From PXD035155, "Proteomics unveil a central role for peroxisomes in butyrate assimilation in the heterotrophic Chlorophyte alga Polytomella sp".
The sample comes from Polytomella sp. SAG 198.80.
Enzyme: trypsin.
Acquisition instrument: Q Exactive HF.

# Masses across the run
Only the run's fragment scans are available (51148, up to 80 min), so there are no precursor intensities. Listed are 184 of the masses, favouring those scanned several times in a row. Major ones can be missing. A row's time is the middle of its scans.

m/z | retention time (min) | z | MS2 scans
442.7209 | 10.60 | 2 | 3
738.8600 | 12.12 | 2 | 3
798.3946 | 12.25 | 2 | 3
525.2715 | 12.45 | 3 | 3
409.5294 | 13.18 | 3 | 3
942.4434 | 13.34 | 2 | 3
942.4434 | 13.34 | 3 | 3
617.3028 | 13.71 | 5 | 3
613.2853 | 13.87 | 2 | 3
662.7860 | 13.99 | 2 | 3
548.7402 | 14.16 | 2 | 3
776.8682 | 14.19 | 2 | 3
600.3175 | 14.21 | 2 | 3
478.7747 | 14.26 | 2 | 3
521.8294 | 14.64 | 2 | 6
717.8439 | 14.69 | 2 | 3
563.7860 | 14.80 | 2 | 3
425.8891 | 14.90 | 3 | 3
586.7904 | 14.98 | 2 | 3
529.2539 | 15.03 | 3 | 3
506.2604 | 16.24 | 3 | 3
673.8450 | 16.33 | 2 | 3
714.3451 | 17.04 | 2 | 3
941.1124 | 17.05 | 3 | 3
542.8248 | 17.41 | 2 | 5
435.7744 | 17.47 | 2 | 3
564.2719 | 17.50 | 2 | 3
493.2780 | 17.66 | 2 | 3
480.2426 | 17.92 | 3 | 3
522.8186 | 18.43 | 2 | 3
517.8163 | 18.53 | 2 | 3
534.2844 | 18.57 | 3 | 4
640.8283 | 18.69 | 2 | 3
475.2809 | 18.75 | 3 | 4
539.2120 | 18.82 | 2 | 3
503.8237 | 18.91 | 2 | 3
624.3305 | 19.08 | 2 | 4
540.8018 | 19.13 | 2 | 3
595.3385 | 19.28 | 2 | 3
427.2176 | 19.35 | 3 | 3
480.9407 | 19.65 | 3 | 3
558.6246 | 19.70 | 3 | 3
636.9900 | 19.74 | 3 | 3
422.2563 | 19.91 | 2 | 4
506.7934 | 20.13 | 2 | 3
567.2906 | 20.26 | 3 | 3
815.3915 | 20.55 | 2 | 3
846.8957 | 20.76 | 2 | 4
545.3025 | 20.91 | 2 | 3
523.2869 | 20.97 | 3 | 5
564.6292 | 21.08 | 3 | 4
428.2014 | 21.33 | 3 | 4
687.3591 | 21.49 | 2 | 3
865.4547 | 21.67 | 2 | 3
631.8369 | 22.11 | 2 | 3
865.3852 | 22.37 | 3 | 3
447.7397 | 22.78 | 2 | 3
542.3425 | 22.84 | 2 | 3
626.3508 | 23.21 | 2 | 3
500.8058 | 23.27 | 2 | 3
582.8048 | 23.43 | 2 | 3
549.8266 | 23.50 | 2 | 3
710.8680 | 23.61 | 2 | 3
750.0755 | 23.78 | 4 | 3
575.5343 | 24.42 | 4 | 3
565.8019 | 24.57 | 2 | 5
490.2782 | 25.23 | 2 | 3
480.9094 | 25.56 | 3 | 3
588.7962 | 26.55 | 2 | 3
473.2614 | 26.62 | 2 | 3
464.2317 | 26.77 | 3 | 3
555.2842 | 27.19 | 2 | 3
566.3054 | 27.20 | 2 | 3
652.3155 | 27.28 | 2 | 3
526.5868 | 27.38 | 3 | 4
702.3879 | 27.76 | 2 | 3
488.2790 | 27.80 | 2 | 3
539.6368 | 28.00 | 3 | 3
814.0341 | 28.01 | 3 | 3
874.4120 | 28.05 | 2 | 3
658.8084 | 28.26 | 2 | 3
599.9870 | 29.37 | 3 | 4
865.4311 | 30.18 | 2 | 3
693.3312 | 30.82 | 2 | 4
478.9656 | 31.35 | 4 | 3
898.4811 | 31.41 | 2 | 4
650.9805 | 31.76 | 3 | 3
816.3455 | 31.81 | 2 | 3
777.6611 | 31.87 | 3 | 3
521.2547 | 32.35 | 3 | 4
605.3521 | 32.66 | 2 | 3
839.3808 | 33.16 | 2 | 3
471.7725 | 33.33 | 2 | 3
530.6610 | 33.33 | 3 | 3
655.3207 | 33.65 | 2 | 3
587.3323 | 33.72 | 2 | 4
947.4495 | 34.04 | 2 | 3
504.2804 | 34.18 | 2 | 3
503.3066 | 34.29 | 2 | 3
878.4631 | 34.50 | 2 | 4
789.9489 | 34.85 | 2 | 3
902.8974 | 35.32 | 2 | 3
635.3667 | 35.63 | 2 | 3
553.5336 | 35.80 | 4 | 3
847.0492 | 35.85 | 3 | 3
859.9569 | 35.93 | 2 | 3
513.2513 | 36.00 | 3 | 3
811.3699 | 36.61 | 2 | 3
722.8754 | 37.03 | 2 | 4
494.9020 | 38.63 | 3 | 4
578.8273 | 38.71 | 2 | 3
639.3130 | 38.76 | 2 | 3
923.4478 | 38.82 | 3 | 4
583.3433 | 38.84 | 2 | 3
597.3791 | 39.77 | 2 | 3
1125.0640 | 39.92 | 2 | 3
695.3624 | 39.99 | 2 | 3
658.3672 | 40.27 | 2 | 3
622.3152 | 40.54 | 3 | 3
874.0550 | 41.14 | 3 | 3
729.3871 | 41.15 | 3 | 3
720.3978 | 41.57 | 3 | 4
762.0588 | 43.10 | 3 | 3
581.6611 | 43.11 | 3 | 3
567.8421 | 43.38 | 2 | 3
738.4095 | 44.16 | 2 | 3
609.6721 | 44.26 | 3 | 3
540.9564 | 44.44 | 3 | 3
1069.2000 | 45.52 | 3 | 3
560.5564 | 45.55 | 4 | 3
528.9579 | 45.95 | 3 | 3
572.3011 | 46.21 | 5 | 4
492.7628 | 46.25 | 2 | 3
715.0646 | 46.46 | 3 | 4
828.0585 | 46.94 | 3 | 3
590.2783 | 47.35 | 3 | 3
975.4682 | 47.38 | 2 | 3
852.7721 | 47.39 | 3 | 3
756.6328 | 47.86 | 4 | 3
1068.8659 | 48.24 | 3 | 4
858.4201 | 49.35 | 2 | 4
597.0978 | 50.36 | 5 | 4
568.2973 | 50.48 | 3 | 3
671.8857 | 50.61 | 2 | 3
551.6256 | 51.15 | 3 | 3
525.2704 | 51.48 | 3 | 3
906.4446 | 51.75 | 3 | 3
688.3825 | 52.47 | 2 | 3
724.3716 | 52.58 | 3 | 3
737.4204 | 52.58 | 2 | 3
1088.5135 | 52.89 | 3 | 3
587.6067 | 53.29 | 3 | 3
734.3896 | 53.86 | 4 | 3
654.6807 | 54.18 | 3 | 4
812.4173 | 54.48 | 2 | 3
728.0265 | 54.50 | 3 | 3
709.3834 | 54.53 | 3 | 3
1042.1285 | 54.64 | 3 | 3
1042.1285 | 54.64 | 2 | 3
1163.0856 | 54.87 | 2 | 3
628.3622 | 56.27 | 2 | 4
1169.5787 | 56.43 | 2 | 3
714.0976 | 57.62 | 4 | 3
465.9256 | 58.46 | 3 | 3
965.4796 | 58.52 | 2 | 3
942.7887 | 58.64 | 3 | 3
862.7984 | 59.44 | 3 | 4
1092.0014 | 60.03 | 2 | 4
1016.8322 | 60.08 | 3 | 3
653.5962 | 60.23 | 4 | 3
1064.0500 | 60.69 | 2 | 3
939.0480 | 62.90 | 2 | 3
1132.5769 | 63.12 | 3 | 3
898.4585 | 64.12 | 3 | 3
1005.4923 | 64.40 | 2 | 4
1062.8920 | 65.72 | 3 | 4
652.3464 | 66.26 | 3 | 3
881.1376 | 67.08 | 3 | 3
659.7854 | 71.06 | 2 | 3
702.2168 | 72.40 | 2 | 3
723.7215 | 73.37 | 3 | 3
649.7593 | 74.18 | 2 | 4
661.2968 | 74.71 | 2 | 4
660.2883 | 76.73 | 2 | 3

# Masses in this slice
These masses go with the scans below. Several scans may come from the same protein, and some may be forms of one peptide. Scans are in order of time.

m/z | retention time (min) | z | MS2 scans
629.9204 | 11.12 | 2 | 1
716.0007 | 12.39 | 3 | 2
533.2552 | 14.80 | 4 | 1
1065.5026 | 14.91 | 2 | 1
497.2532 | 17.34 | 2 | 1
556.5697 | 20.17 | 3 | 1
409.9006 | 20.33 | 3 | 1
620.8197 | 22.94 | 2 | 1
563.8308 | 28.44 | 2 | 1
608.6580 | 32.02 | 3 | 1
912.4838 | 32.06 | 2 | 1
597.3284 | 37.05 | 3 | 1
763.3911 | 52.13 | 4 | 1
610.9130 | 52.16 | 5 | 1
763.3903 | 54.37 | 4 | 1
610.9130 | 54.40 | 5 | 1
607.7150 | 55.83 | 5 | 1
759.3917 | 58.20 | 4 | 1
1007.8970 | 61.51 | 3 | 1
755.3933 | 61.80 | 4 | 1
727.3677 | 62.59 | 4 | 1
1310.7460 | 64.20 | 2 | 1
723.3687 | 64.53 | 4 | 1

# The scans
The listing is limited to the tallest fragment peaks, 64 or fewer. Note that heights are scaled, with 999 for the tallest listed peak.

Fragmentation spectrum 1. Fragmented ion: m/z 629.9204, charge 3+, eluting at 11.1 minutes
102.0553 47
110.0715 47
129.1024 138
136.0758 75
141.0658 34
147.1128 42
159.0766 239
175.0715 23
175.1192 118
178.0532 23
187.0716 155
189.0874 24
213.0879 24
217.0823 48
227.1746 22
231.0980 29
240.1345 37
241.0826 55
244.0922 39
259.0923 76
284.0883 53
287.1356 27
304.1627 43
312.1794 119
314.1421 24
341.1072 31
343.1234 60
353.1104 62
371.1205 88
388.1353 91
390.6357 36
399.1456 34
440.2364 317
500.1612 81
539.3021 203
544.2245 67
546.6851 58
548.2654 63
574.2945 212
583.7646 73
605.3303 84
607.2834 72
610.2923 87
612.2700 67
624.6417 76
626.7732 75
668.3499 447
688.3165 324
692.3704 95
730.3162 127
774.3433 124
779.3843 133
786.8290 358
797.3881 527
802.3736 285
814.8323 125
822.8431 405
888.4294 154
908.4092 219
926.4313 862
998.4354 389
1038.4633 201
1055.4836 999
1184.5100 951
Ions assigned: {"immonium E": 102.0553, "immonium H": 110.0715, "a2": 159.0766, "y1": 175.1192, "b2": 187.0716, "SE-CO internal": 189.0874, "SE internal": 217.0823, "EE-CO internal": 231.0980, "EE-H2O internal": 241.0826, "EE internal": 259.0923, "y2": 312.1794, "EEE internal": 388.1353, "y3": 440.2364, "y4": 539.3021, "y9-H2O++": 583.7646, "y5": 668.3499, "y6-H2O": 779.3843, "y13++": 786.8290, "y6": 797.3881, "y7-H2O": 908.4092, "y7": 926.4313, "y8-NH3": 1038.4633, "y8": 1055.4836, "y9": 1184.5100}
Assignment: DAEGDSEEEEEEVQHR, 0.99
Protein: Uncharacterized protein (PPAR00522_LOCUS5782, A0A7S0UQT8, Polytomella parva)

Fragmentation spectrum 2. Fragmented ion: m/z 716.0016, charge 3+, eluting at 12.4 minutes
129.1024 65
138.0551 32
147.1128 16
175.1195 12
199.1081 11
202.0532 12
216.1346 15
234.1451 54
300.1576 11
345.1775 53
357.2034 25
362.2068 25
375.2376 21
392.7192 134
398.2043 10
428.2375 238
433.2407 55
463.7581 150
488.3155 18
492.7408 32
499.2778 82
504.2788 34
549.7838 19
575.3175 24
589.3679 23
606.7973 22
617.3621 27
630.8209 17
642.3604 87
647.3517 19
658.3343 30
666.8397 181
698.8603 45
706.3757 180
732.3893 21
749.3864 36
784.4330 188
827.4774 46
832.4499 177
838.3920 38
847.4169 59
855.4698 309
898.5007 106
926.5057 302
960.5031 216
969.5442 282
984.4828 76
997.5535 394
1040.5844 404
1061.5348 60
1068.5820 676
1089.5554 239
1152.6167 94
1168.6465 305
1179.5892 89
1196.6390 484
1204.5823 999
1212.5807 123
Ions assigned: {"y1-H2O": 129.1024, "y1": 147.1128, "y9++": 492.7408, "y11++": 606.7973, "y6": 617.3621, "y13++": 698.8603, "y7": 732.3893, "y14++": 749.3864, "y8": 847.4169, "y9": 984.4828, "y11": 1212.5807}
Assignment: AM[+15.9949]GC[+57.0215]NVTAIDIHDDKAAEAK, 0.90
Protein: Alcohol dehydrogenase-like C-terminal domain-containing protein (PPAR00522_LOCUS15429, A0A7S0V6N0, Polytomella parva)

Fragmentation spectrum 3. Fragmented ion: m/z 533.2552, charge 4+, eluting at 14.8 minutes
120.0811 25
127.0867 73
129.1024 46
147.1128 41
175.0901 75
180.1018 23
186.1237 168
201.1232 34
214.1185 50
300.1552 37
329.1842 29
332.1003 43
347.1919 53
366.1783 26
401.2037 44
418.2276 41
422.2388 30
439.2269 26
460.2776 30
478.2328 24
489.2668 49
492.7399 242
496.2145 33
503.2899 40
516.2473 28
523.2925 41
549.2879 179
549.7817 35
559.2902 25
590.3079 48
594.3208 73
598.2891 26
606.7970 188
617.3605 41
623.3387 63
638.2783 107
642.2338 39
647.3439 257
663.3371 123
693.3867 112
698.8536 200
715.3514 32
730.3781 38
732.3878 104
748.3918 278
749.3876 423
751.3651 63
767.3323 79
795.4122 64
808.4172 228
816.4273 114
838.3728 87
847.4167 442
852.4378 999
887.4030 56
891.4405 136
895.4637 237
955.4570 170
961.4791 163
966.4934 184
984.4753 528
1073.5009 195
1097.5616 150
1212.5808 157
Relative to scan 2, the neutral mass is about 15.99 Da lighter. Shared peaks include that scan's y7, y8, y9, y9++, y11, y11++, y13++ and y14++.
Ions assigned: {"y1-H2O": 129.1024, "y1": 147.1128, "a2": 175.0901, "NV-CO internal": 186.1237, "y2-NH3": 201.1232, "NV internal": 214.1185, "AID internal": 300.1552, "y3-H2O": 329.1842, "GC[+57.0215]N internal": 332.1003, "y3": 347.1919, "DIH internal": 366.1783, "y4-NH3": 401.2037, "y4": 418.2276, "y5": 489.2668, "y9++": 492.7399, "HDDK internal": 496.2145, "y10++": 549.2879, "y11-NH3++": 598.2891, "y11++": 606.7970, "y6": 617.3605, "y12++": 663.3371, "y13++": 698.8536, "y7-NH3": 715.3514, "y7": 732.3878, "y14++": 749.3876, "y8": 847.4167, "y18-H2O++": 955.4570, "y9": 984.4753, "y10": 1097.5616, "y11": 1212.5808}
Assignment: AMGC[+57.0215]NVTAIDIHDDKAAEAK, 0.99
Protein: Alcohol dehydrogenase-like C-terminal domain-containing protein (PPAR00522_LOCUS15429, A0A7S0V6N0, Polytomella parva)

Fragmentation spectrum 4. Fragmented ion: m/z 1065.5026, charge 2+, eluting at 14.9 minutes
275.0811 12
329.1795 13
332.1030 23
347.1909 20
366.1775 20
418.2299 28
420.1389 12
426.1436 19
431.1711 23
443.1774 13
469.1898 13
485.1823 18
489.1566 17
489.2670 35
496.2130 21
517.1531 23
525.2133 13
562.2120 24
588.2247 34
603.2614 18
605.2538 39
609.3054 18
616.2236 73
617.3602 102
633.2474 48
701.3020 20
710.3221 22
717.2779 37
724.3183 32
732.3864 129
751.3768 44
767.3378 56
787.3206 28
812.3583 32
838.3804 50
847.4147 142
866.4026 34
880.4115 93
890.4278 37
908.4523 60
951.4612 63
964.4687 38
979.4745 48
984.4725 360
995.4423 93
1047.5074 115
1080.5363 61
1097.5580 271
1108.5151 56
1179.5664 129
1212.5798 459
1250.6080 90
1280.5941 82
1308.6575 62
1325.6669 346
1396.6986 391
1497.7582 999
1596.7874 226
The same neutral mass as scan 3, at another charge and at about the same time. Shared peaks include that scan's y4, y5, y6, y7, y8, y9, y10 and y11.
Ions assigned: {"C[+57.0215]N internal": 275.0811, "y3-H2O": 329.1795, "GC[+57.0215]N internal": 332.1030, "y3": 347.1909, "DIH internal": 366.1775, "y4": 418.2299, "b4": 420.1389, "GC[+57.0215]NV internal": 431.1711, "y5": 489.2670, "HDDK internal": 496.2130, "b5-NH3": 517.1531, "a6": 605.2538, "b6-NH3": 616.2236, "y6": 617.3602, "b6": 633.2474, "b7-NH3": 717.2779, "y7": 732.3864, "b8-H2O": 787.3206, "b15-H2O++": 812.3583, "y8": 847.4147, "y18++": 964.4687, "y9": 984.4725, "y10-NH3": 1080.5363, "y10": 1097.5580, "y11": 1212.5798, "y12": 1325.6669, "y13": 1396.6986, "y14": 1497.7582}
Assignment: AMGC[+57.0215]NVTAIDIHDDKAAEAK, 0.99
Protein: Alcohol dehydrogenase-like C-terminal domain-containing protein (PPAR00522_LOCUS15429, A0A7S0V6N0, Polytomella parva)

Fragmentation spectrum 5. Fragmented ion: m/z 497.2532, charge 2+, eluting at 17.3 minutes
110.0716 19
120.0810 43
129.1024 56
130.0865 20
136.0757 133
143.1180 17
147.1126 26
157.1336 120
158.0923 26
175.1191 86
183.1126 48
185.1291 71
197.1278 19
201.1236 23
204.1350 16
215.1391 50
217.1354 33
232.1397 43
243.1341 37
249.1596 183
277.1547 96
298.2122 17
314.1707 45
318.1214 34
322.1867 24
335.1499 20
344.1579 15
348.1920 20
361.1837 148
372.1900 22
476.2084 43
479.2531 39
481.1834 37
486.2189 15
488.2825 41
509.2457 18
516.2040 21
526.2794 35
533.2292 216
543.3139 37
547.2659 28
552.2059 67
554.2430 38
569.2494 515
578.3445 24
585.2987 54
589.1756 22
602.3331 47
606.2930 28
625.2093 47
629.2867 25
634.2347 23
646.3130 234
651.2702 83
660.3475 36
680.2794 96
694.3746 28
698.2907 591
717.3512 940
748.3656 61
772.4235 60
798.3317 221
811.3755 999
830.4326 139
Ions assigned: {"immonium Y": 136.0757, "y1-NH3": 158.0923, "y1": 175.1191, "y2": 232.1397, "a2": 249.1596, "b2": 277.1547, "LAL internal": 298.2122, "y3-NH3": 344.1579, "b3": 348.1920, "y3": 361.1837, "y4": 476.2084, "y5-NH3": 516.2040, "y5": 533.2292, "y6-NH3": 629.2867, "y6": 646.3130, "y7": 717.3512, "y8": 830.4326}
Assignment: YLALGDEGR, 0.99
Protein: Uncharacterized protein (PPAR00522_LOCUS2389, A0A7S0YAM1, Polytomella parva)

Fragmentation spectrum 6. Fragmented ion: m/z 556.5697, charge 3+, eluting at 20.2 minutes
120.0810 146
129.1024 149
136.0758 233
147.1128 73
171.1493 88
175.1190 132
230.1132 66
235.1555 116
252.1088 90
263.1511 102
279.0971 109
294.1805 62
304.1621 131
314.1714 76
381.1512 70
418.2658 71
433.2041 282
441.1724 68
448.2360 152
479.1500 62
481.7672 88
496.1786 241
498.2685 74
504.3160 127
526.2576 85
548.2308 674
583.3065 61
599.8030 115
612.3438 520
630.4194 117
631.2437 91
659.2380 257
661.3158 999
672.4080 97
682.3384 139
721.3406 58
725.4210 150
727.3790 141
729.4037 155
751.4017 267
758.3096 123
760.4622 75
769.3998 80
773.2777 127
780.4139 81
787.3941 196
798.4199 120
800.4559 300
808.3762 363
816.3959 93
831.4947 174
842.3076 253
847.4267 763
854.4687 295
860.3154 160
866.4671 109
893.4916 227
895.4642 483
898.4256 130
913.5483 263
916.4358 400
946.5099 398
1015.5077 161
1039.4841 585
Ions assigned: {"immonium F": 120.0810, "immonium Y": 136.0758, "y1": 175.1190, "b2": 252.1088, "y2": 304.1621, "b3": 381.1512, "y3": 433.2041, "b4-NH3": 479.1500, "b4": 496.1786, "y4": 548.2308, "a5": 631.2437, "b5": 659.2380, "y5": 661.3158, "b6": 773.2777, "y6": 808.3762, "b7-H2O": 842.3076, "b7": 860.3154}
Assignment: NHEDYNSFLDEER, 0.99
Protein: Uncharacterized protein (PPAR00522_LOCUS17921, A0A7S0VBQ4, Polytomella parva)

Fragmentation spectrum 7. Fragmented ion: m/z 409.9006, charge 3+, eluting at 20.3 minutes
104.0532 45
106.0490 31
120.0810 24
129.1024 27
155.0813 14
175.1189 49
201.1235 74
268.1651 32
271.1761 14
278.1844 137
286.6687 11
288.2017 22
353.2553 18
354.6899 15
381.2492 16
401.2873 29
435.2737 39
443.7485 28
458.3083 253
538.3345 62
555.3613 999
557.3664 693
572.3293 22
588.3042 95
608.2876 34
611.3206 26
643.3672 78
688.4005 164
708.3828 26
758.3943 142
Ions assigned: {"immonium F": 120.0810, "y1": 175.1189, "a2": 201.1235, "y2-NH3": 271.1761, "y4++": 286.6687, "y2": 288.2017, "y3": 435.2737, "y7++": 443.7485, "y4": 572.3293, "y5": 643.3672, "y6": 758.3943}
Assignment: DIIKDAHFIR, 0.99
Protein: Uncharacterized protein (PPAR00522_LOCUS17921, A0A7S0VBQ4, Polytomella parva)

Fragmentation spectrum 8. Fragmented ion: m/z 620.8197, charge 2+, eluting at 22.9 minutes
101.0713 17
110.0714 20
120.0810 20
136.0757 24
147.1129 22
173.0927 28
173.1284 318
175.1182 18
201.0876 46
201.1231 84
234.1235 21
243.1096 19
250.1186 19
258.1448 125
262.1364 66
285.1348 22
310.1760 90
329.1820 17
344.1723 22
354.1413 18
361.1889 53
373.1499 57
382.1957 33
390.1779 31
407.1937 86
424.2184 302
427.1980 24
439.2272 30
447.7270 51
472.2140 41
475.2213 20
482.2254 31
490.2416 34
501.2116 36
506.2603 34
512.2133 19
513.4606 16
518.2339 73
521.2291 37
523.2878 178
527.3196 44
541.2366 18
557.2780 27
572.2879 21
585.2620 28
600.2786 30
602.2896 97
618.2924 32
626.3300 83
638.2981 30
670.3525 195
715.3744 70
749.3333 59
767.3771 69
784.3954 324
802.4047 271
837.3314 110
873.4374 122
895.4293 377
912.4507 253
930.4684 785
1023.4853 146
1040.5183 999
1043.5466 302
Ions assigned: {"immonium Q": 101.0713, "immonium F": 120.0810, "immonium Y": 136.0757, "y1": 147.1129, "a2": 173.1284, "b2": 201.1231, "QN internal": 243.1096, "b3": 258.1448, "y2": 310.1760, "b4": 329.1820, "NFV internal": 361.1889, "QNF internal": 390.1779, "y3-NH3": 407.1937, "y3": 424.2184, "b5-H2O": 439.2272, "y4-NH3": 506.2603, "y4": 523.2878, "y5": 670.3525, "y6-NH3": 767.3771, "y6": 784.3954, "y7-NH3": 895.4293, "y7": 912.4507, "y9-NH3": 1023.4853, "y9": 1040.5183}
Assignment: SLGAQNFVNYK, 0.99
Protein: Alcohol dehydrogenase-like C-terminal domain-containing protein (PPAR00522_LOCUS15429, A0A7S0V6N0, Polytomella parva)

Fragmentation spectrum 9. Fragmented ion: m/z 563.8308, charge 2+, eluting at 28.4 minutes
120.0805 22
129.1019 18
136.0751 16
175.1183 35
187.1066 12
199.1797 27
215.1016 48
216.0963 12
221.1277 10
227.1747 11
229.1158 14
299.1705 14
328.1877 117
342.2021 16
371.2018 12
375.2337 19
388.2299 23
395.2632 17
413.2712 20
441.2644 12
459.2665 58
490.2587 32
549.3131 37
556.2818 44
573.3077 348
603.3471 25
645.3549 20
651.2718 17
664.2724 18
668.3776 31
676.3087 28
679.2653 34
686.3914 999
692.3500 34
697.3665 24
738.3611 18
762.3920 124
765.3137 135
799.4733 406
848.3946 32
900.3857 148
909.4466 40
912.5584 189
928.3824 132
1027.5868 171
Ions assigned: {"y1": 175.1183, "a2": 187.1066, "LI-CO internal": 199.1797, "b2": 215.1016, "LI internal": 227.1747, "DL internal": 229.1158, "INA internal": 299.1705, "b3": 328.1877, "DLI internal": 342.2021, "y4-NH3": 371.2018, "y4": 388.2299, "a4": 413.2712, "b4": 441.2644, "y5": 459.2665, "y6-NH3": 556.2818, "y6": 573.3077, "y7": 686.3914, "y8": 799.4733, "y9": 912.5584, "y10": 1027.5868}
Assignment: VDLIINAAAAR, 0.99
Protein: Alcohol dehydrogenase-like C-terminal domain-containing protein (PPAR00522_LOCUS15429, A0A7S0V6N0, Polytomella parva)

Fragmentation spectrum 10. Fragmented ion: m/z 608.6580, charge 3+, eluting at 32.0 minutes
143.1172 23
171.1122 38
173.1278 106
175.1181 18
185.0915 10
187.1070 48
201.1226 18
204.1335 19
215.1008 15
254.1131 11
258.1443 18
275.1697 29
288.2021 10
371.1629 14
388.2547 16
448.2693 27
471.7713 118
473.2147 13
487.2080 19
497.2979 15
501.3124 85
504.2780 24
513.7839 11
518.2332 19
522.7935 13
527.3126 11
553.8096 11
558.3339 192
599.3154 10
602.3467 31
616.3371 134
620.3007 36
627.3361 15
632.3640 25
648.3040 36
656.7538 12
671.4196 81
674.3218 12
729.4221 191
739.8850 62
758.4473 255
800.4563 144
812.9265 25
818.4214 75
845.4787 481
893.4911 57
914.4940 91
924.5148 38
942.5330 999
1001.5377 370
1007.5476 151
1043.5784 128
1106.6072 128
Relative to scan 8, the neutral mass is about 583.33 Da heavier. Recurring here: that scan's b2 and b3. Shifted by that mass: scan 8's y3 to 1007.5476 (y9 here), y4 to 1106.6072 (y10 here).
Ions assigned: {"a2": 173.1278, "y2-NH3": 187.1070, "b2": 201.1226, "y2": 204.1335, "b3": 258.1443, "y3": 275.1697, "y4": 388.2547, "y9++": 504.2780, "y10++": 553.8096, "y6": 602.3467, "y11++": 627.3361, "y13-NH3++": 739.8850, "y9": 1007.5476, "y10": 1106.6072}
Assignment: SLGAQNFVNYKDVIAGK, 0.90
Protein: Alcohol dehydrogenase-like C-terminal domain-containing protein (PPAR00522_LOCUS15429, A0A7S0V6N0, Polytomella parva)

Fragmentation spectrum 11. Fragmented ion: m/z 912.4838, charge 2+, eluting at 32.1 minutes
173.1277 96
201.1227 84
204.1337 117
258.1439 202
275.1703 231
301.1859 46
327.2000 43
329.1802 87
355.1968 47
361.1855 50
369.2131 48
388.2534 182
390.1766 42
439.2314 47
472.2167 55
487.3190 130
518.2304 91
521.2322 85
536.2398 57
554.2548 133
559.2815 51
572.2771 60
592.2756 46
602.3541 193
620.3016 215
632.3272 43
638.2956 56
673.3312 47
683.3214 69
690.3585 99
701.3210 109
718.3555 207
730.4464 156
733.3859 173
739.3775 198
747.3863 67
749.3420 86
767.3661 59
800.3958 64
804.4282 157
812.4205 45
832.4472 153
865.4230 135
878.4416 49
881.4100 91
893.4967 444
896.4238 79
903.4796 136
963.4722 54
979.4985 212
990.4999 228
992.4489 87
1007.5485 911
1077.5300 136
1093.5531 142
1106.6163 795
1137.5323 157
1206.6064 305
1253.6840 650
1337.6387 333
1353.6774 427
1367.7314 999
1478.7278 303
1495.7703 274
Same neutral mass as scan 10, in a different charge state and at about the same time. Recurring here: that scan's b2, b3, y2, y3, y4, y6, y9 and y10.
Ions assigned: {"a2": 173.1277, "b2": 201.1227, "y2": 204.1337, "b3": 258.1439, "y3": 275.1703, "a4": 301.1859, "b4": 329.1802, "NFV internal": 361.1855, "y4": 388.2534, "QNF internal": 390.1766, "b5-H2O": 439.2314, "y5": 487.3190, "NYKD internal": 521.2322, "b6-NH3": 554.2548, "y6": 602.3541, "a7": 690.3585, "b7-NH3": 701.3210, "b7": 718.3555, "y7": 730.4464, "b8-NH3": 800.3958, "y15++": 812.4205, "y8": 893.4967, "precursor-H2O++": 903.4796, "y9": 1007.5485, "y10": 1106.6163, "y11": 1253.6840, "b12": 1337.6387, "y12": 1367.7314, "y13": 1495.7703}
Assignment: SLGAQNFVNYKDVIAGK, 0.99
Protein: Alcohol dehydrogenase-like C-terminal domain-containing protein (PPAR00522_LOCUS15429, A0A7S0V6N0, Polytomella parva)

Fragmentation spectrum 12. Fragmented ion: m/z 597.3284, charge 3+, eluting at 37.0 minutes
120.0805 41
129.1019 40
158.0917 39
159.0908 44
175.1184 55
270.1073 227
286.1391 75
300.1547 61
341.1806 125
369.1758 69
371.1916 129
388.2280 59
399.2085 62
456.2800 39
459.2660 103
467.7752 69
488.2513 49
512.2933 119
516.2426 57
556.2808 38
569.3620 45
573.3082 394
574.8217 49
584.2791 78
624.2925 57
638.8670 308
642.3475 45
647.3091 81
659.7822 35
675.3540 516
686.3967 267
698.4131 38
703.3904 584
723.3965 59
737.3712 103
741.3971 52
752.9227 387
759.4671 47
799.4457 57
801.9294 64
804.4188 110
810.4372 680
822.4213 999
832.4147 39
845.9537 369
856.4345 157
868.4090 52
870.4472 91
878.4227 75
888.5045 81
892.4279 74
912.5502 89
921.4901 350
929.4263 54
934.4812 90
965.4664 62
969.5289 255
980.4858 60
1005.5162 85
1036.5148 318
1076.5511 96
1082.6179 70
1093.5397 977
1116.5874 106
Relative to scan 9, the neutral mass is about 663.32 Da heavier. The peaks in common include that scan's y1, y4, y5, y6, y7 and y9. Moved by the same mass: that scan's b2 to 878.4227 (b8 here).
Ions assigned: {"y1-NH3": 158.0917, "y1": 175.1184, "b3": 286.1391, "y4": 388.2280, "VEKV internal": 456.2800, "y5": 459.2660, "y6-NH3": 556.2808, "y6": 573.3082, "y11++": 574.8217, "y12++": 638.8670, "b6": 642.3475, "y7": 686.3967, "y13++": 703.3904, "b7-H2O": 723.3965, "y14++": 752.9227, "y15-NH3++": 801.9294, "y15++": 810.4372, "y16++": 845.9537, "b8": 878.4227, "y9": 912.5502}
Assignment: VADVEKVDLIINAAAAR with a sodium ion in place of a proton (+21.982 Da) (unlocalised), 0.90
Protein: Alcohol dehydrogenase-like C-terminal domain-containing protein (PPAR00522_LOCUS15429, A0A7S0V6N0, Polytomella parva)

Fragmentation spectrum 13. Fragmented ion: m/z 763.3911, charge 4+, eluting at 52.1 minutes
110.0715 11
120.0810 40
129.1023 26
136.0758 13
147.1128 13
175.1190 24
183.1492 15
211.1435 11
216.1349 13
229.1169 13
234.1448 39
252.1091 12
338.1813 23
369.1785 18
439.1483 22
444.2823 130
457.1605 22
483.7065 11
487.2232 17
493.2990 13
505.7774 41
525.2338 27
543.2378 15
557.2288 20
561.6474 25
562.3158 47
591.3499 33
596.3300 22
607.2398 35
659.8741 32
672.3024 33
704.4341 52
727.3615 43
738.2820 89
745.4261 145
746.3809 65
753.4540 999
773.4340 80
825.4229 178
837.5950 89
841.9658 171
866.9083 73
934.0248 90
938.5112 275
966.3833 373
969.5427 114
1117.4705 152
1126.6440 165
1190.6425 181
Ions assigned: {"immonium H": 110.0715, "immonium F": 120.0810, "y1-H2O": 129.1023, "y1": 147.1128, "a2": 216.1349, "y2": 234.1448, "y4": 444.2823, "b8++": 483.7065, "PM[+15.9949]IE internal": 487.2232, "b5-CH4SO": 543.2378, "b9++": 557.2288, "y14+++": 561.6474, "y5": 591.3499, "b5": 607.2398, "y11++": 659.8741, "y6": 704.4341, "b6": 738.2820, "y13++": 773.4340, "y14++": 841.9658, "b15++": 866.9083, "y16++": 934.0248, "b8": 966.3833, "y17++": 969.5427, "y10-CH4SO": 1126.6440, "y10": 1190.6425}
Assignment: KDM[+15.9949]TDMLDFAALHNIKPM[+15.9949]IELFPLSK, 0.90; KDMTDM[+15.9949]LDFAALHNIKPM[+15.9949]IELFPLSK, 0.05
Protein: Alcohol dehydrogenase-like C-terminal domain-containing protein (PPAR00522_LOCUS15429, A0A7S0V6N0, Polytomella parva)

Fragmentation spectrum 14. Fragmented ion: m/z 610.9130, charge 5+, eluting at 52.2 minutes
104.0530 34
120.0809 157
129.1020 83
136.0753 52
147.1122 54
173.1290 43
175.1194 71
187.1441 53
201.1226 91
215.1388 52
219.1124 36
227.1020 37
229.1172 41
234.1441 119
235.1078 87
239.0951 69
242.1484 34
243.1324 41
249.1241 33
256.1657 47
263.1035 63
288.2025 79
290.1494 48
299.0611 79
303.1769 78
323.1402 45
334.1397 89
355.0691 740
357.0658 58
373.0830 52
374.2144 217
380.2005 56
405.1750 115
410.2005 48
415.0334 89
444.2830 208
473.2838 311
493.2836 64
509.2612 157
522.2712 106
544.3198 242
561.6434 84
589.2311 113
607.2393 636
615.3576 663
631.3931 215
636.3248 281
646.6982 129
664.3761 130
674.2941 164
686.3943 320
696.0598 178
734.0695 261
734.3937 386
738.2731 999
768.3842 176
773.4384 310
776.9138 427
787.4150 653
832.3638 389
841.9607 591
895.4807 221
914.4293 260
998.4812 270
The same neutral mass as scan 13, at another charge and at about the same time. The peaks in common include that scan's b5, b6, y1, y2, y4, y13++, y14++ and y14+++.
Ions assigned: {"immonium M": 104.0530, "immonium F": 120.0809, "y1-H2O": 129.1020, "y1": 147.1122, "b2-NH3": 227.1020, "y2": 234.1441, "AAL internal": 256.1657, "FAA internal": 290.1494, "DFA internal": 334.1397, "DFAA internal": 405.1750, "y4": 444.2830, "HNIK internal": 493.2836, "y14+++": 561.6434, "b5-H2O": 589.2311, "b5": 607.2393, "y17+++": 646.6982, "y19+++": 734.0695, "b6": 738.2731, "y13++": 773.4384, "y14++": 841.9607}
Assignment: KDM[+15.9949]TDMLDFAALHNIKPM[+15.9949]IELFPLSK, 0.90
Protein: Alcohol dehydrogenase-like C-terminal domain-containing protein (PPAR00522_LOCUS15429, A0A7S0V6N0, Polytomella parva)

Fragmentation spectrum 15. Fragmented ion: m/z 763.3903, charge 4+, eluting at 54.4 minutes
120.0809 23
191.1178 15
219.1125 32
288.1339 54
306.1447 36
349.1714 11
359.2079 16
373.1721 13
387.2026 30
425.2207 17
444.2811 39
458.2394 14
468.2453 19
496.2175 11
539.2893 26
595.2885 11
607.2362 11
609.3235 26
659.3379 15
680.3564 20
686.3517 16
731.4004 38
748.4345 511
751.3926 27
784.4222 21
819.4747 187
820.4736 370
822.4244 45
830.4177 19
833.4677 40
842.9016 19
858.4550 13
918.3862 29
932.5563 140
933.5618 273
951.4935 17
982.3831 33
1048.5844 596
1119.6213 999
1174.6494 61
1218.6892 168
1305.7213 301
Ions assigned: {"immonium F": 120.0809, "y4": 444.2811, "b5": 607.2362, "y7": 833.4677, "b8-CH4SO": 918.3862, "b8": 982.3831, "y10": 1174.6494}
Assignment: KDM[+15.9949]TDM[+15.9949]LDFAALHNIKPMIELFPLSK, 0.60
Protein: Alcohol dehydrogenase-like C-terminal domain-containing protein (PPAR00522_LOCUS15429, A0A7S0V6N0, Polytomella parva), if the peptide is right
Apparently also in the isolation window: FASVADLAPLLYSR/2 at m/z 761.92, with b2 219.1125, b3 306.1447, y6 748.4345, y7 819.4747, y8 932.5563

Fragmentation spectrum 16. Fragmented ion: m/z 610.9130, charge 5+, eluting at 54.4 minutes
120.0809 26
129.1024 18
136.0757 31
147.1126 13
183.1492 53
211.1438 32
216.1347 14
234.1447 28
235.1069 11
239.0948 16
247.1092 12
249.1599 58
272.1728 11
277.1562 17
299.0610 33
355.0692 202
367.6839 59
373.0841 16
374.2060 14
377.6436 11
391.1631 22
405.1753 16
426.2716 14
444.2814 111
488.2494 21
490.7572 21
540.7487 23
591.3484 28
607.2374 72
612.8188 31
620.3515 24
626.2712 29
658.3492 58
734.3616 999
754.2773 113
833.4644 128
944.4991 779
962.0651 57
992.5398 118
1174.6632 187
The same precursor as scan 14, but 2 min later. A modification may sit on another residue here, which would move the fragments between the two sites. Recurring here: that scan's b5, y1, y2 and y4.
Ions assigned: {"immonium F": 120.0809, "y1-H2O": 129.1024, "y1": 147.1126, "a2": 216.1347, "y2": 234.1447, "b6++": 377.6436, "b3": 391.1631, "DFAA internal": 405.1753, "y4-H2O": 426.2716, "y4": 444.2814, "y5": 591.3484, "b5": 607.2374, "b6": 754.2773, "y7": 833.4644, "y10": 1174.6632}
Assignment: KDM[+15.9949]TDM[+15.9949]LDFAALHNIKPMIELFPLSK, 0.90
Protein: Alcohol dehydrogenase-like C-terminal domain-containing protein (PPAR00522_LOCUS15429, A0A7S0V6N0, Polytomella parva)

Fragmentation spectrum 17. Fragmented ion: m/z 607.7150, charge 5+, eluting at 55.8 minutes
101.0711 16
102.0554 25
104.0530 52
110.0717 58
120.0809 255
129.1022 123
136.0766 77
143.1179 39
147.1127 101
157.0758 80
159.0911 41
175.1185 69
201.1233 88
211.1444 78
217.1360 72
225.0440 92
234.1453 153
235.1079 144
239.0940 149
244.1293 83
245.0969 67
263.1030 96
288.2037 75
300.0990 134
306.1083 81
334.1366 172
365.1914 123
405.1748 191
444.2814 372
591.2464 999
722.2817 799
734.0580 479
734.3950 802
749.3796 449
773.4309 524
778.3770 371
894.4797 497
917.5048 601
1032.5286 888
Against scan 14, the neutral mass is about 15.99 Da lighter. Recurring here: that scan's y1, y2, y4, y13++ and y19+++. Moved by the same mass: scan 14's b5 to 591.2464, b6 to 722.2817.
Ions assigned: {"immonium E": 102.0554, "immonium M": 104.0530, "immonium H": 110.0717, "immonium F": 120.0809, "y1-H2O": 129.1022, "y1": 147.1127, "LS internal": 201.1233, "PL internal": 211.1444, "y2": 234.1453, "DF-CO internal": 235.1079, "b2": 244.1293, "PM[+15.9949] internal": 245.0969, "DF internal": 263.1030, "DFA internal": 334.1366, "LHN internal": 365.1914, "DFAA internal": 405.1748, "y4": 444.2814, "b5": 591.2464, "b6": 722.2817, "y19+++": 734.0580, "y19+++ M+1": 734.3950, "y13++": 773.4309}
Assignment: KDMTDMLDFAALHNIKPM[+15.9949]IELFPLSK, 0.90
Protein: Alcohol dehydrogenase-like C-terminal domain-containing protein (PPAR00522_LOCUS15429, A0A7S0V6N0, Polytomella parva)

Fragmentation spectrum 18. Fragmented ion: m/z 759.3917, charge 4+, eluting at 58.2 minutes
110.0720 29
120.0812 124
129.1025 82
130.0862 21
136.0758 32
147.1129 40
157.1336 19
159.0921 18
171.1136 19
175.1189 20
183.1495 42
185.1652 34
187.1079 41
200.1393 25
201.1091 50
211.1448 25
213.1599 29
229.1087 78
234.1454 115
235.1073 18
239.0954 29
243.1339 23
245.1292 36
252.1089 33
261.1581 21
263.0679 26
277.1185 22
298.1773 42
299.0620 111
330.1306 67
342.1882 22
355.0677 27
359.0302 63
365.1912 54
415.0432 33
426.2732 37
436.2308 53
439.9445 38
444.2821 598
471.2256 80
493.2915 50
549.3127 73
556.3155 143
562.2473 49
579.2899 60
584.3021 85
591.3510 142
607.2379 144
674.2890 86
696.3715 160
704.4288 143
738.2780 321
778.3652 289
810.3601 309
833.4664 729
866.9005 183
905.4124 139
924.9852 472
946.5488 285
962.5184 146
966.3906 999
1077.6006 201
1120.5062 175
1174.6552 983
Same neutral mass as scan 17, in a different charge state, but 2 min later. A modification may sit on another residue here, which would move the fragments between the two sites. Recurring here: scan 17's y1, y2 and y4.
Ions assigned: {"immonium H": 110.0720, "immonium F": 120.0812, "y1-H2O": 129.1025, "y1-NH3": 130.0862, "y1": 147.1129, "PL-CO internal": 183.1495, "PL internal": 211.1448, "y2": 234.1454, "IE internal": 243.1339, "ML internal": 245.1292, "HN internal": 252.1089, "LF internal": 261.1581, "DM[+15.9949] internal": 263.0679, "PLS internal": 298.1773, "LHN internal": 365.1912, "y4-H2O": 426.2732, "ALHN internal": 436.2308, "y4": 444.2821, "PMIE internal": 471.2256, "y14+++": 556.3155, "y5": 591.3510, "b5": 607.2379, "y6": 704.4288, "b6": 738.2780, "b14++": 810.3601, "y7": 833.4664, "b15++": 866.9005, "y8": 946.5488, "b8": 966.3906, "y9": 1077.6006, "y10": 1174.6552}
Assignment: KDM[+15.9949]TDMLDFAALHNIKPMIELFPLSK, 0.95
Protein: Alcohol dehydrogenase-like C-terminal domain-containing protein (PPAR00522_LOCUS15429, A0A7S0V6N0, Polytomella parva)

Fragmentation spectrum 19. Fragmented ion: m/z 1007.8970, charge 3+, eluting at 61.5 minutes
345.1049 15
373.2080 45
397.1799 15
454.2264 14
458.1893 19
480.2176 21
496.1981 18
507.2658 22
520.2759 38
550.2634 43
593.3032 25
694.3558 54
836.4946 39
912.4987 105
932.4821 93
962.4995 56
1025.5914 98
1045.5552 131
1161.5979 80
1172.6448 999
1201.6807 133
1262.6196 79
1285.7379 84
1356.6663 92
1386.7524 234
Ions assigned: {"PGGNA internal": 397.1799, "PLQD internal": 454.2264, "y4": 507.2658, "b9": 912.4987, "y8": 962.4995, "b10": 1025.5914, "y10": 1172.6448, "y11": 1285.7379, "y12": 1386.7524}
Assignment: TDGKLVQIGIPGGNATITLPLQDIVFGQR, 0.90
Protein: Alcohol dehydrogenase-like C-terminal domain-containing protein (PPAR00522_LOCUS15429, A0A7S0V6N0, Polytomella parva)

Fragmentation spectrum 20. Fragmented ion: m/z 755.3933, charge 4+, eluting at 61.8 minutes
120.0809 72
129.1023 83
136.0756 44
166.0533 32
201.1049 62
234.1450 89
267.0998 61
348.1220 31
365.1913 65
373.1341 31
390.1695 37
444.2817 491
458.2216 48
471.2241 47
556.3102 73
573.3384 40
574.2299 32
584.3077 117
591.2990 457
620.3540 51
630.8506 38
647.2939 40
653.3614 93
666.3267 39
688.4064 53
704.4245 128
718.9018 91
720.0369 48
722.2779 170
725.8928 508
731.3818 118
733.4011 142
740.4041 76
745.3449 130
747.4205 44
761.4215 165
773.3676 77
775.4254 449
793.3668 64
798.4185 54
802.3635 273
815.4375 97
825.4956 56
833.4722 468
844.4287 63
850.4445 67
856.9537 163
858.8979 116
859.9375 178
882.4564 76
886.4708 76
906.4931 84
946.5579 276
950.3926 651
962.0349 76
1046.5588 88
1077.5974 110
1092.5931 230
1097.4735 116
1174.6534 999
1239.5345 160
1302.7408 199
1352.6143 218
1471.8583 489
Relative to scan 18, the neutral mass is about 15.99 Da lighter. The peaks in common include scan 18's y2, y4, y6, y7, y8, y9, y10 and y14+++. Moved by the same mass, divided by the ion's charge: that scan's b6 to 722.2779, b8 to 950.3926, b14++ to 802.3635, b15++ to 858.8979.
Ions assigned: {"immonium F": 120.0809, "y1-H2O": 129.1023, "y2": 234.1450, "DMT internal": 348.1220, "LHN internal": 365.1913, "y4": 444.2817, "PMIE internal": 471.2241, "y14+++": 556.3102, "y5-H2O": 573.3384, "PMIEL internal": 584.3077, "y6": 704.4245, "b6": 722.2779, "PMIELF internal": 731.3818, "b13++": 745.3449, "b14-H2O++": 793.3668, "b14++": 802.3635, "y7": 833.4722, "b15++": 858.8979, "y8": 946.5579, "b8": 950.3926, "y9": 1077.5974, "y19++": 1092.5931, "b9": 1097.4735, "y10": 1174.6534, "b11": 1239.5345, "y11": 1302.7408, "b12": 1352.6143}
Assignment: KDMTDMLDFAALHNIKPMIELFPLSK, 0.99
Protein: Alcohol dehydrogenase-like C-terminal domain-containing protein (PPAR00522_LOCUS15429, A0A7S0V6N0, Polytomella parva)

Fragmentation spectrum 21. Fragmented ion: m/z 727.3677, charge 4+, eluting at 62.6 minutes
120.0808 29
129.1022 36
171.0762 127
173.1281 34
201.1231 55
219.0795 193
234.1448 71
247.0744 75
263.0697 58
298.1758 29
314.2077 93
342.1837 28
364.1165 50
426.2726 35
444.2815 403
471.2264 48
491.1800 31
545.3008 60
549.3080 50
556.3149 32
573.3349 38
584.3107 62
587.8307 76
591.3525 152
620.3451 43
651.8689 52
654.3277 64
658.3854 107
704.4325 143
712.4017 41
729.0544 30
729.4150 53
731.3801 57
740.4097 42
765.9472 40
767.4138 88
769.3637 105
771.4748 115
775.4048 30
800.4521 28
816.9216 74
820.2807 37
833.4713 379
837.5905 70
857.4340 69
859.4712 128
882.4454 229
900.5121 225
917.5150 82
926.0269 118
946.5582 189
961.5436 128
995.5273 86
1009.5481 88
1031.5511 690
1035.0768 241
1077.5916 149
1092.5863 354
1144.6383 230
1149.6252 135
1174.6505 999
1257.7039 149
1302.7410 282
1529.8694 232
Relative to scan 18, the neutral mass is about 128.10 Da lighter. The peaks in common include that scan's y4, y5, y6, y7, y8, y9, y10 and y14+++.
Ions assigned: {"immonium F": 120.0808, "y1-H2O": 129.1022, "LS-CO internal": 173.1281, "LS internal": 201.1231, "DM-CO internal": 219.0795, "y2": 234.1448, "DM internal": 247.0744, "b2": 263.0697, "PLS internal": 298.1758, "PMI internal": 342.1837, "b3": 364.1165, "y4-H2O": 426.2726, "y4": 444.2815, "PMIE internal": 471.2264, "y14+++": 556.3149, "y5-H2O": 573.3349, "PMIEL internal": 584.3107, "y10++": 587.8307, "y5": 591.3525, "y11++": 651.8689, "y6": 704.4325, "PMIELF internal": 731.3801, "b7-H2O": 820.2807, "y7": 833.4713, "y16-NH3++": 917.5150, "y16++": 926.0269, "y8": 946.5582, "y17++": 961.5436, "y18++": 1035.0768, "y9": 1077.5916, "y19++": 1092.5863, "y10": 1174.6505, "y11": 1302.7410, "y13": 1529.8694}
Assignment: DM[+15.9949]TDMLDFAALHNIKPMIELFPLSK, 0.85; DMTDM[+15.9949]LDFAALHNIKPMIELFPLSK, 0.10
Protein: Alcohol dehydrogenase-like C-terminal domain-containing protein (PPAR00522_LOCUS15429, A0A7S0V6N0, Polytomella parva)

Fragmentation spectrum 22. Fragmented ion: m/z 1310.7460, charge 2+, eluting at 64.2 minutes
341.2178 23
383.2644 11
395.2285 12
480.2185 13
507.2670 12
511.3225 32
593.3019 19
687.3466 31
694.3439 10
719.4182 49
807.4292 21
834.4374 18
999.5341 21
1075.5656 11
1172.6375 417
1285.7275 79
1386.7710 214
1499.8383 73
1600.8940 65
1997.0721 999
Relative to scan 19, this peptide measures about 401.19 Da lighter. Recurring here: that scan's y4, y10, y11 and y12.
Ions assigned: {"b3": 341.2178, "y4": 507.2670, "b5": 511.3225, "y6": 719.4182, "y7": 834.4374, "y10": 1172.6375, "y11": 1285.7275, "y12": 1386.7710, "y13": 1499.8383, "y14": 1600.8940, "y19": 1997.0721}
Assignment: LVQIGIPGGNATITLPLQDIVFGQR, 0.90
Protein: Alcohol dehydrogenase-like C-terminal domain-containing protein (PPAR00522_LOCUS15429, A0A7S0V6N0, Polytomella parva)

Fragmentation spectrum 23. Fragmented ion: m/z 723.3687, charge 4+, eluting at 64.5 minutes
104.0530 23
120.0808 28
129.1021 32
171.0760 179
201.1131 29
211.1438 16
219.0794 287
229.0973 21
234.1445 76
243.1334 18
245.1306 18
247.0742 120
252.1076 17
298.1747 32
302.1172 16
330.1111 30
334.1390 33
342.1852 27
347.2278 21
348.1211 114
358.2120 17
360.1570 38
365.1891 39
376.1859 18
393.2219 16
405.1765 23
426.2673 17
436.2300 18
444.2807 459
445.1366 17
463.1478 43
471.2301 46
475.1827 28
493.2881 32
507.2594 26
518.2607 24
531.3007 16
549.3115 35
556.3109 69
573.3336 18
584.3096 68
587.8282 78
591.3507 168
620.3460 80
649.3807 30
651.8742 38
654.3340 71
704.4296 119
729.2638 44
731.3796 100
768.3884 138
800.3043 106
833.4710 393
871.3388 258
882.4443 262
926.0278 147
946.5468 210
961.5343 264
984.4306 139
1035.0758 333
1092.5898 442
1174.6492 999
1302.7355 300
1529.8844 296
Compared with scan 21, the neutral mass is about 16.00 Da lighter. Recurring here: that scan's y11, y11++, y13, y14+++, y16++, y17++, y18++ and y19++. Shifted by that mass: that scan's b2 to 247.0742, b3 to 348.1211.
Ions assigned: {"immonium M": 104.0530, "immonium F": 120.0808, "y1-H2O": 129.1021, "PL internal": 211.1438, "a2": 219.0794, "PM internal": 229.0973, "y2": 234.1445, "IE internal": 243.1334, "ML internal": 245.1306, "b2": 247.0742, "HN internal": 252.1076, "PLS internal": 298.1747, "b3-H2O": 330.1111, "DFA internal": 334.1390, "PMI internal": 342.1852, "y3": 347.2278, "b3": 348.1211, "LFP internal": 358.2120, "DML internal": 360.1570, "LHN internal": 365.1891, "LDF internal": 376.1859, "AALH internal": 393.2219, "DFAA internal": 405.1765, "y4-H2O": 426.2673, "ALHN internal": 436.2300, "y4": 444.2807, "b4-H2O": 445.1366, "b4": 463.1478, "DMLD internal": 475.1827, "HNIK internal": 493.2881, "y14+++": 556.3109, "y5-H2O": 573.3336, "PMIEL internal": 584.3096, "y10++": 587.8282, "y5": 591.3507, "y11++": 651.8742, "y6": 704.4296, "PMIELF internal": 731.3796, "y7": 833.4710, "y16++": 926.0278, "y8": 946.5468, "y17++": 961.5343, "y18++": 1035.0758, "y19++": 1092.5898, "y10": 1174.6492, "y11": 1302.7355, "y13": 1529.8844}
Assignment: DMTDMLDFAALHNIKPMIELFPLSK, 0.99
Protein: Alcohol dehydrogenase-like C-terminal domain-containing protein (PPAR00522_LOCUS15429, A0A7S0V6N0, Polytomella parva)

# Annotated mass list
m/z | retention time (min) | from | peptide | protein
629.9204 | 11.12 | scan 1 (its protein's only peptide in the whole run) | DAEGDSEEEEEEVQHR | Uncharacterized protein (A0A7S0UQT8) (rests on one peptide)
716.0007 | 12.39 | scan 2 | AM[+15.9949]GC[+57.0215]NVTAIDIHDDKAAEAK | Alcohol dehydrogenase-like C-terminal domain-containing protein (A0A7S0V6N0)
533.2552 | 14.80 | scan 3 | AMGC[+57.0215]NVTAIDIHDDKAAEAK | Alcohol dehydrogenase-like C-terminal domain-containing protein (A0A7S0V6N0)
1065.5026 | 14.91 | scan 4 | AMGC[+57.0215]NVTAIDIHDDKAAEAK | Alcohol dehydrogenase-like C-terminal domain-containing protein (A0A7S0V6N0)
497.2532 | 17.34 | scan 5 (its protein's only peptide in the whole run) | YLALGDEGR | Uncharacterized protein (A0A7S0YAM1) (rests on one peptide)
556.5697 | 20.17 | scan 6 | NHEDYNSFLDEER | Uncharacterized protein (A0A7S0VBQ4)
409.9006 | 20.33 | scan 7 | DIIKDAHFIR | Uncharacterized protein (A0A7S0VBQ4)
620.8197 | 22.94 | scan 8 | SLGAQNFVNYK | Alcohol dehydrogenase-like C-terminal domain-containing protein (A0A7S0V6N0)
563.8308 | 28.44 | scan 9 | VDLIINAAAAR | Alcohol dehydrogenase-like C-terminal domain-containing protein (A0A7S0V6N0)
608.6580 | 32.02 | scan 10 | SLGAQNFVNYKDVIAGK | Alcohol dehydrogenase-like C-terminal domain-containing protein (A0A7S0V6N0)
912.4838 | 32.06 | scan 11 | SLGAQNFVNYKDVIAGK | Alcohol dehydrogenase-like C-terminal domain-containing protein (A0A7S0V6N0)
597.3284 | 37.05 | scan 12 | VADVEKVDLIINAAAAR with a sodium ion in place of a proton (+21.982 Da) (unlocalised) | Alcohol dehydrogenase-like C-terminal domain-containing protein (A0A7S0V6N0)
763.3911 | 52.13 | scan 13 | KDM[+15.9949]TDMLDFAALHNIKPM[+15.9949]IELFPLSK (site uncertain) | Alcohol dehydrogenase-like C-terminal domain-containing protein (A0A7S0V6N0)
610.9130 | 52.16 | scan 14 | KDM[+15.9949]TDMLDFAALHNIKPM[+15.9949]IELFPLSK | Alcohol dehydrogenase-like C-terminal domain-containing protein (A0A7S0V6N0)
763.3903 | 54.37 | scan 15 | KDM[+15.9949]TDM[+15.9949]LDFAALHNIKPMIELFPLSK (uncertain) | Alcohol dehydrogenase-like C-terminal domain-containing protein (A0A7S0V6N0), if the peptide is right
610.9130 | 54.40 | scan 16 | KDM[+15.9949]TDM[+15.9949]LDFAALHNIKPMIELFPLSK | Alcohol dehydrogenase-like C-terminal domain-containing protein (A0A7S0V6N0)
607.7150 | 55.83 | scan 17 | KDMTDMLDFAALHNIKPM[+15.9949]IELFPLSK | Alcohol dehydrogenase-like C-terminal domain-containing protein (A0A7S0V6N0)
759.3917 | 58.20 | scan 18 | KDM[+15.9949]TDMLDFAALHNIKPMIELFPLSK | Alcohol dehydrogenase-like C-terminal domain-containing protein (A0A7S0V6N0)
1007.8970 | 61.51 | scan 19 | TDGKLVQIGIPGGNATITLPLQDIVFGQR | Alcohol dehydrogenase-like C-terminal domain-containing protein (A0A7S0V6N0)
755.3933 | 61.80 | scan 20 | KDMTDMLDFAALHNIKPMIELFPLSK | Alcohol dehydrogenase-like C-terminal domain-containing protein (A0A7S0V6N0)
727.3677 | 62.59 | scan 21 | DM[+15.9949]TDMLDFAALHNIKPMIELFPLSK (site uncertain) | Alcohol dehydrogenase-like C-terminal domain-containing protein (A0A7S0V6N0)
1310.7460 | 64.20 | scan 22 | LVQIGIPGGNATITLPLQDIVFGQR | Alcohol dehydrogenase-like C-terminal domain-containing protein (A0A7S0V6N0)
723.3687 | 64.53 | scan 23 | DMTDMLDFAALHNIKPMIELFPLSK | Alcohol dehydrogenase-like C-terminal domain-containing protein (A0A7S0V6N0)

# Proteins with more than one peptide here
- Scans 2, 3, 4, 8, 9, 10, 11, 12, 13, 14, 16, 17, 18, 19, 20, 21, 22 and 23: 9 peptides of Alcohol dehydrogenase-like C-terminal domain-containing protein (PPAR00522_LOCUS15429, A0A7S0V6N0, Polytomella parva). These scans cover residues 9-62, 74-102 and 113-138 of its 140 residues. Scan 15 may belong here too.
- Scans 6 and 7: 2 peptides of Uncharacterized protein (PPAR00522_LOCUS17921, A0A7S0VBQ4, Polytomella parva). These scans cover residues 122-134 and 164-173 of its 317 residues.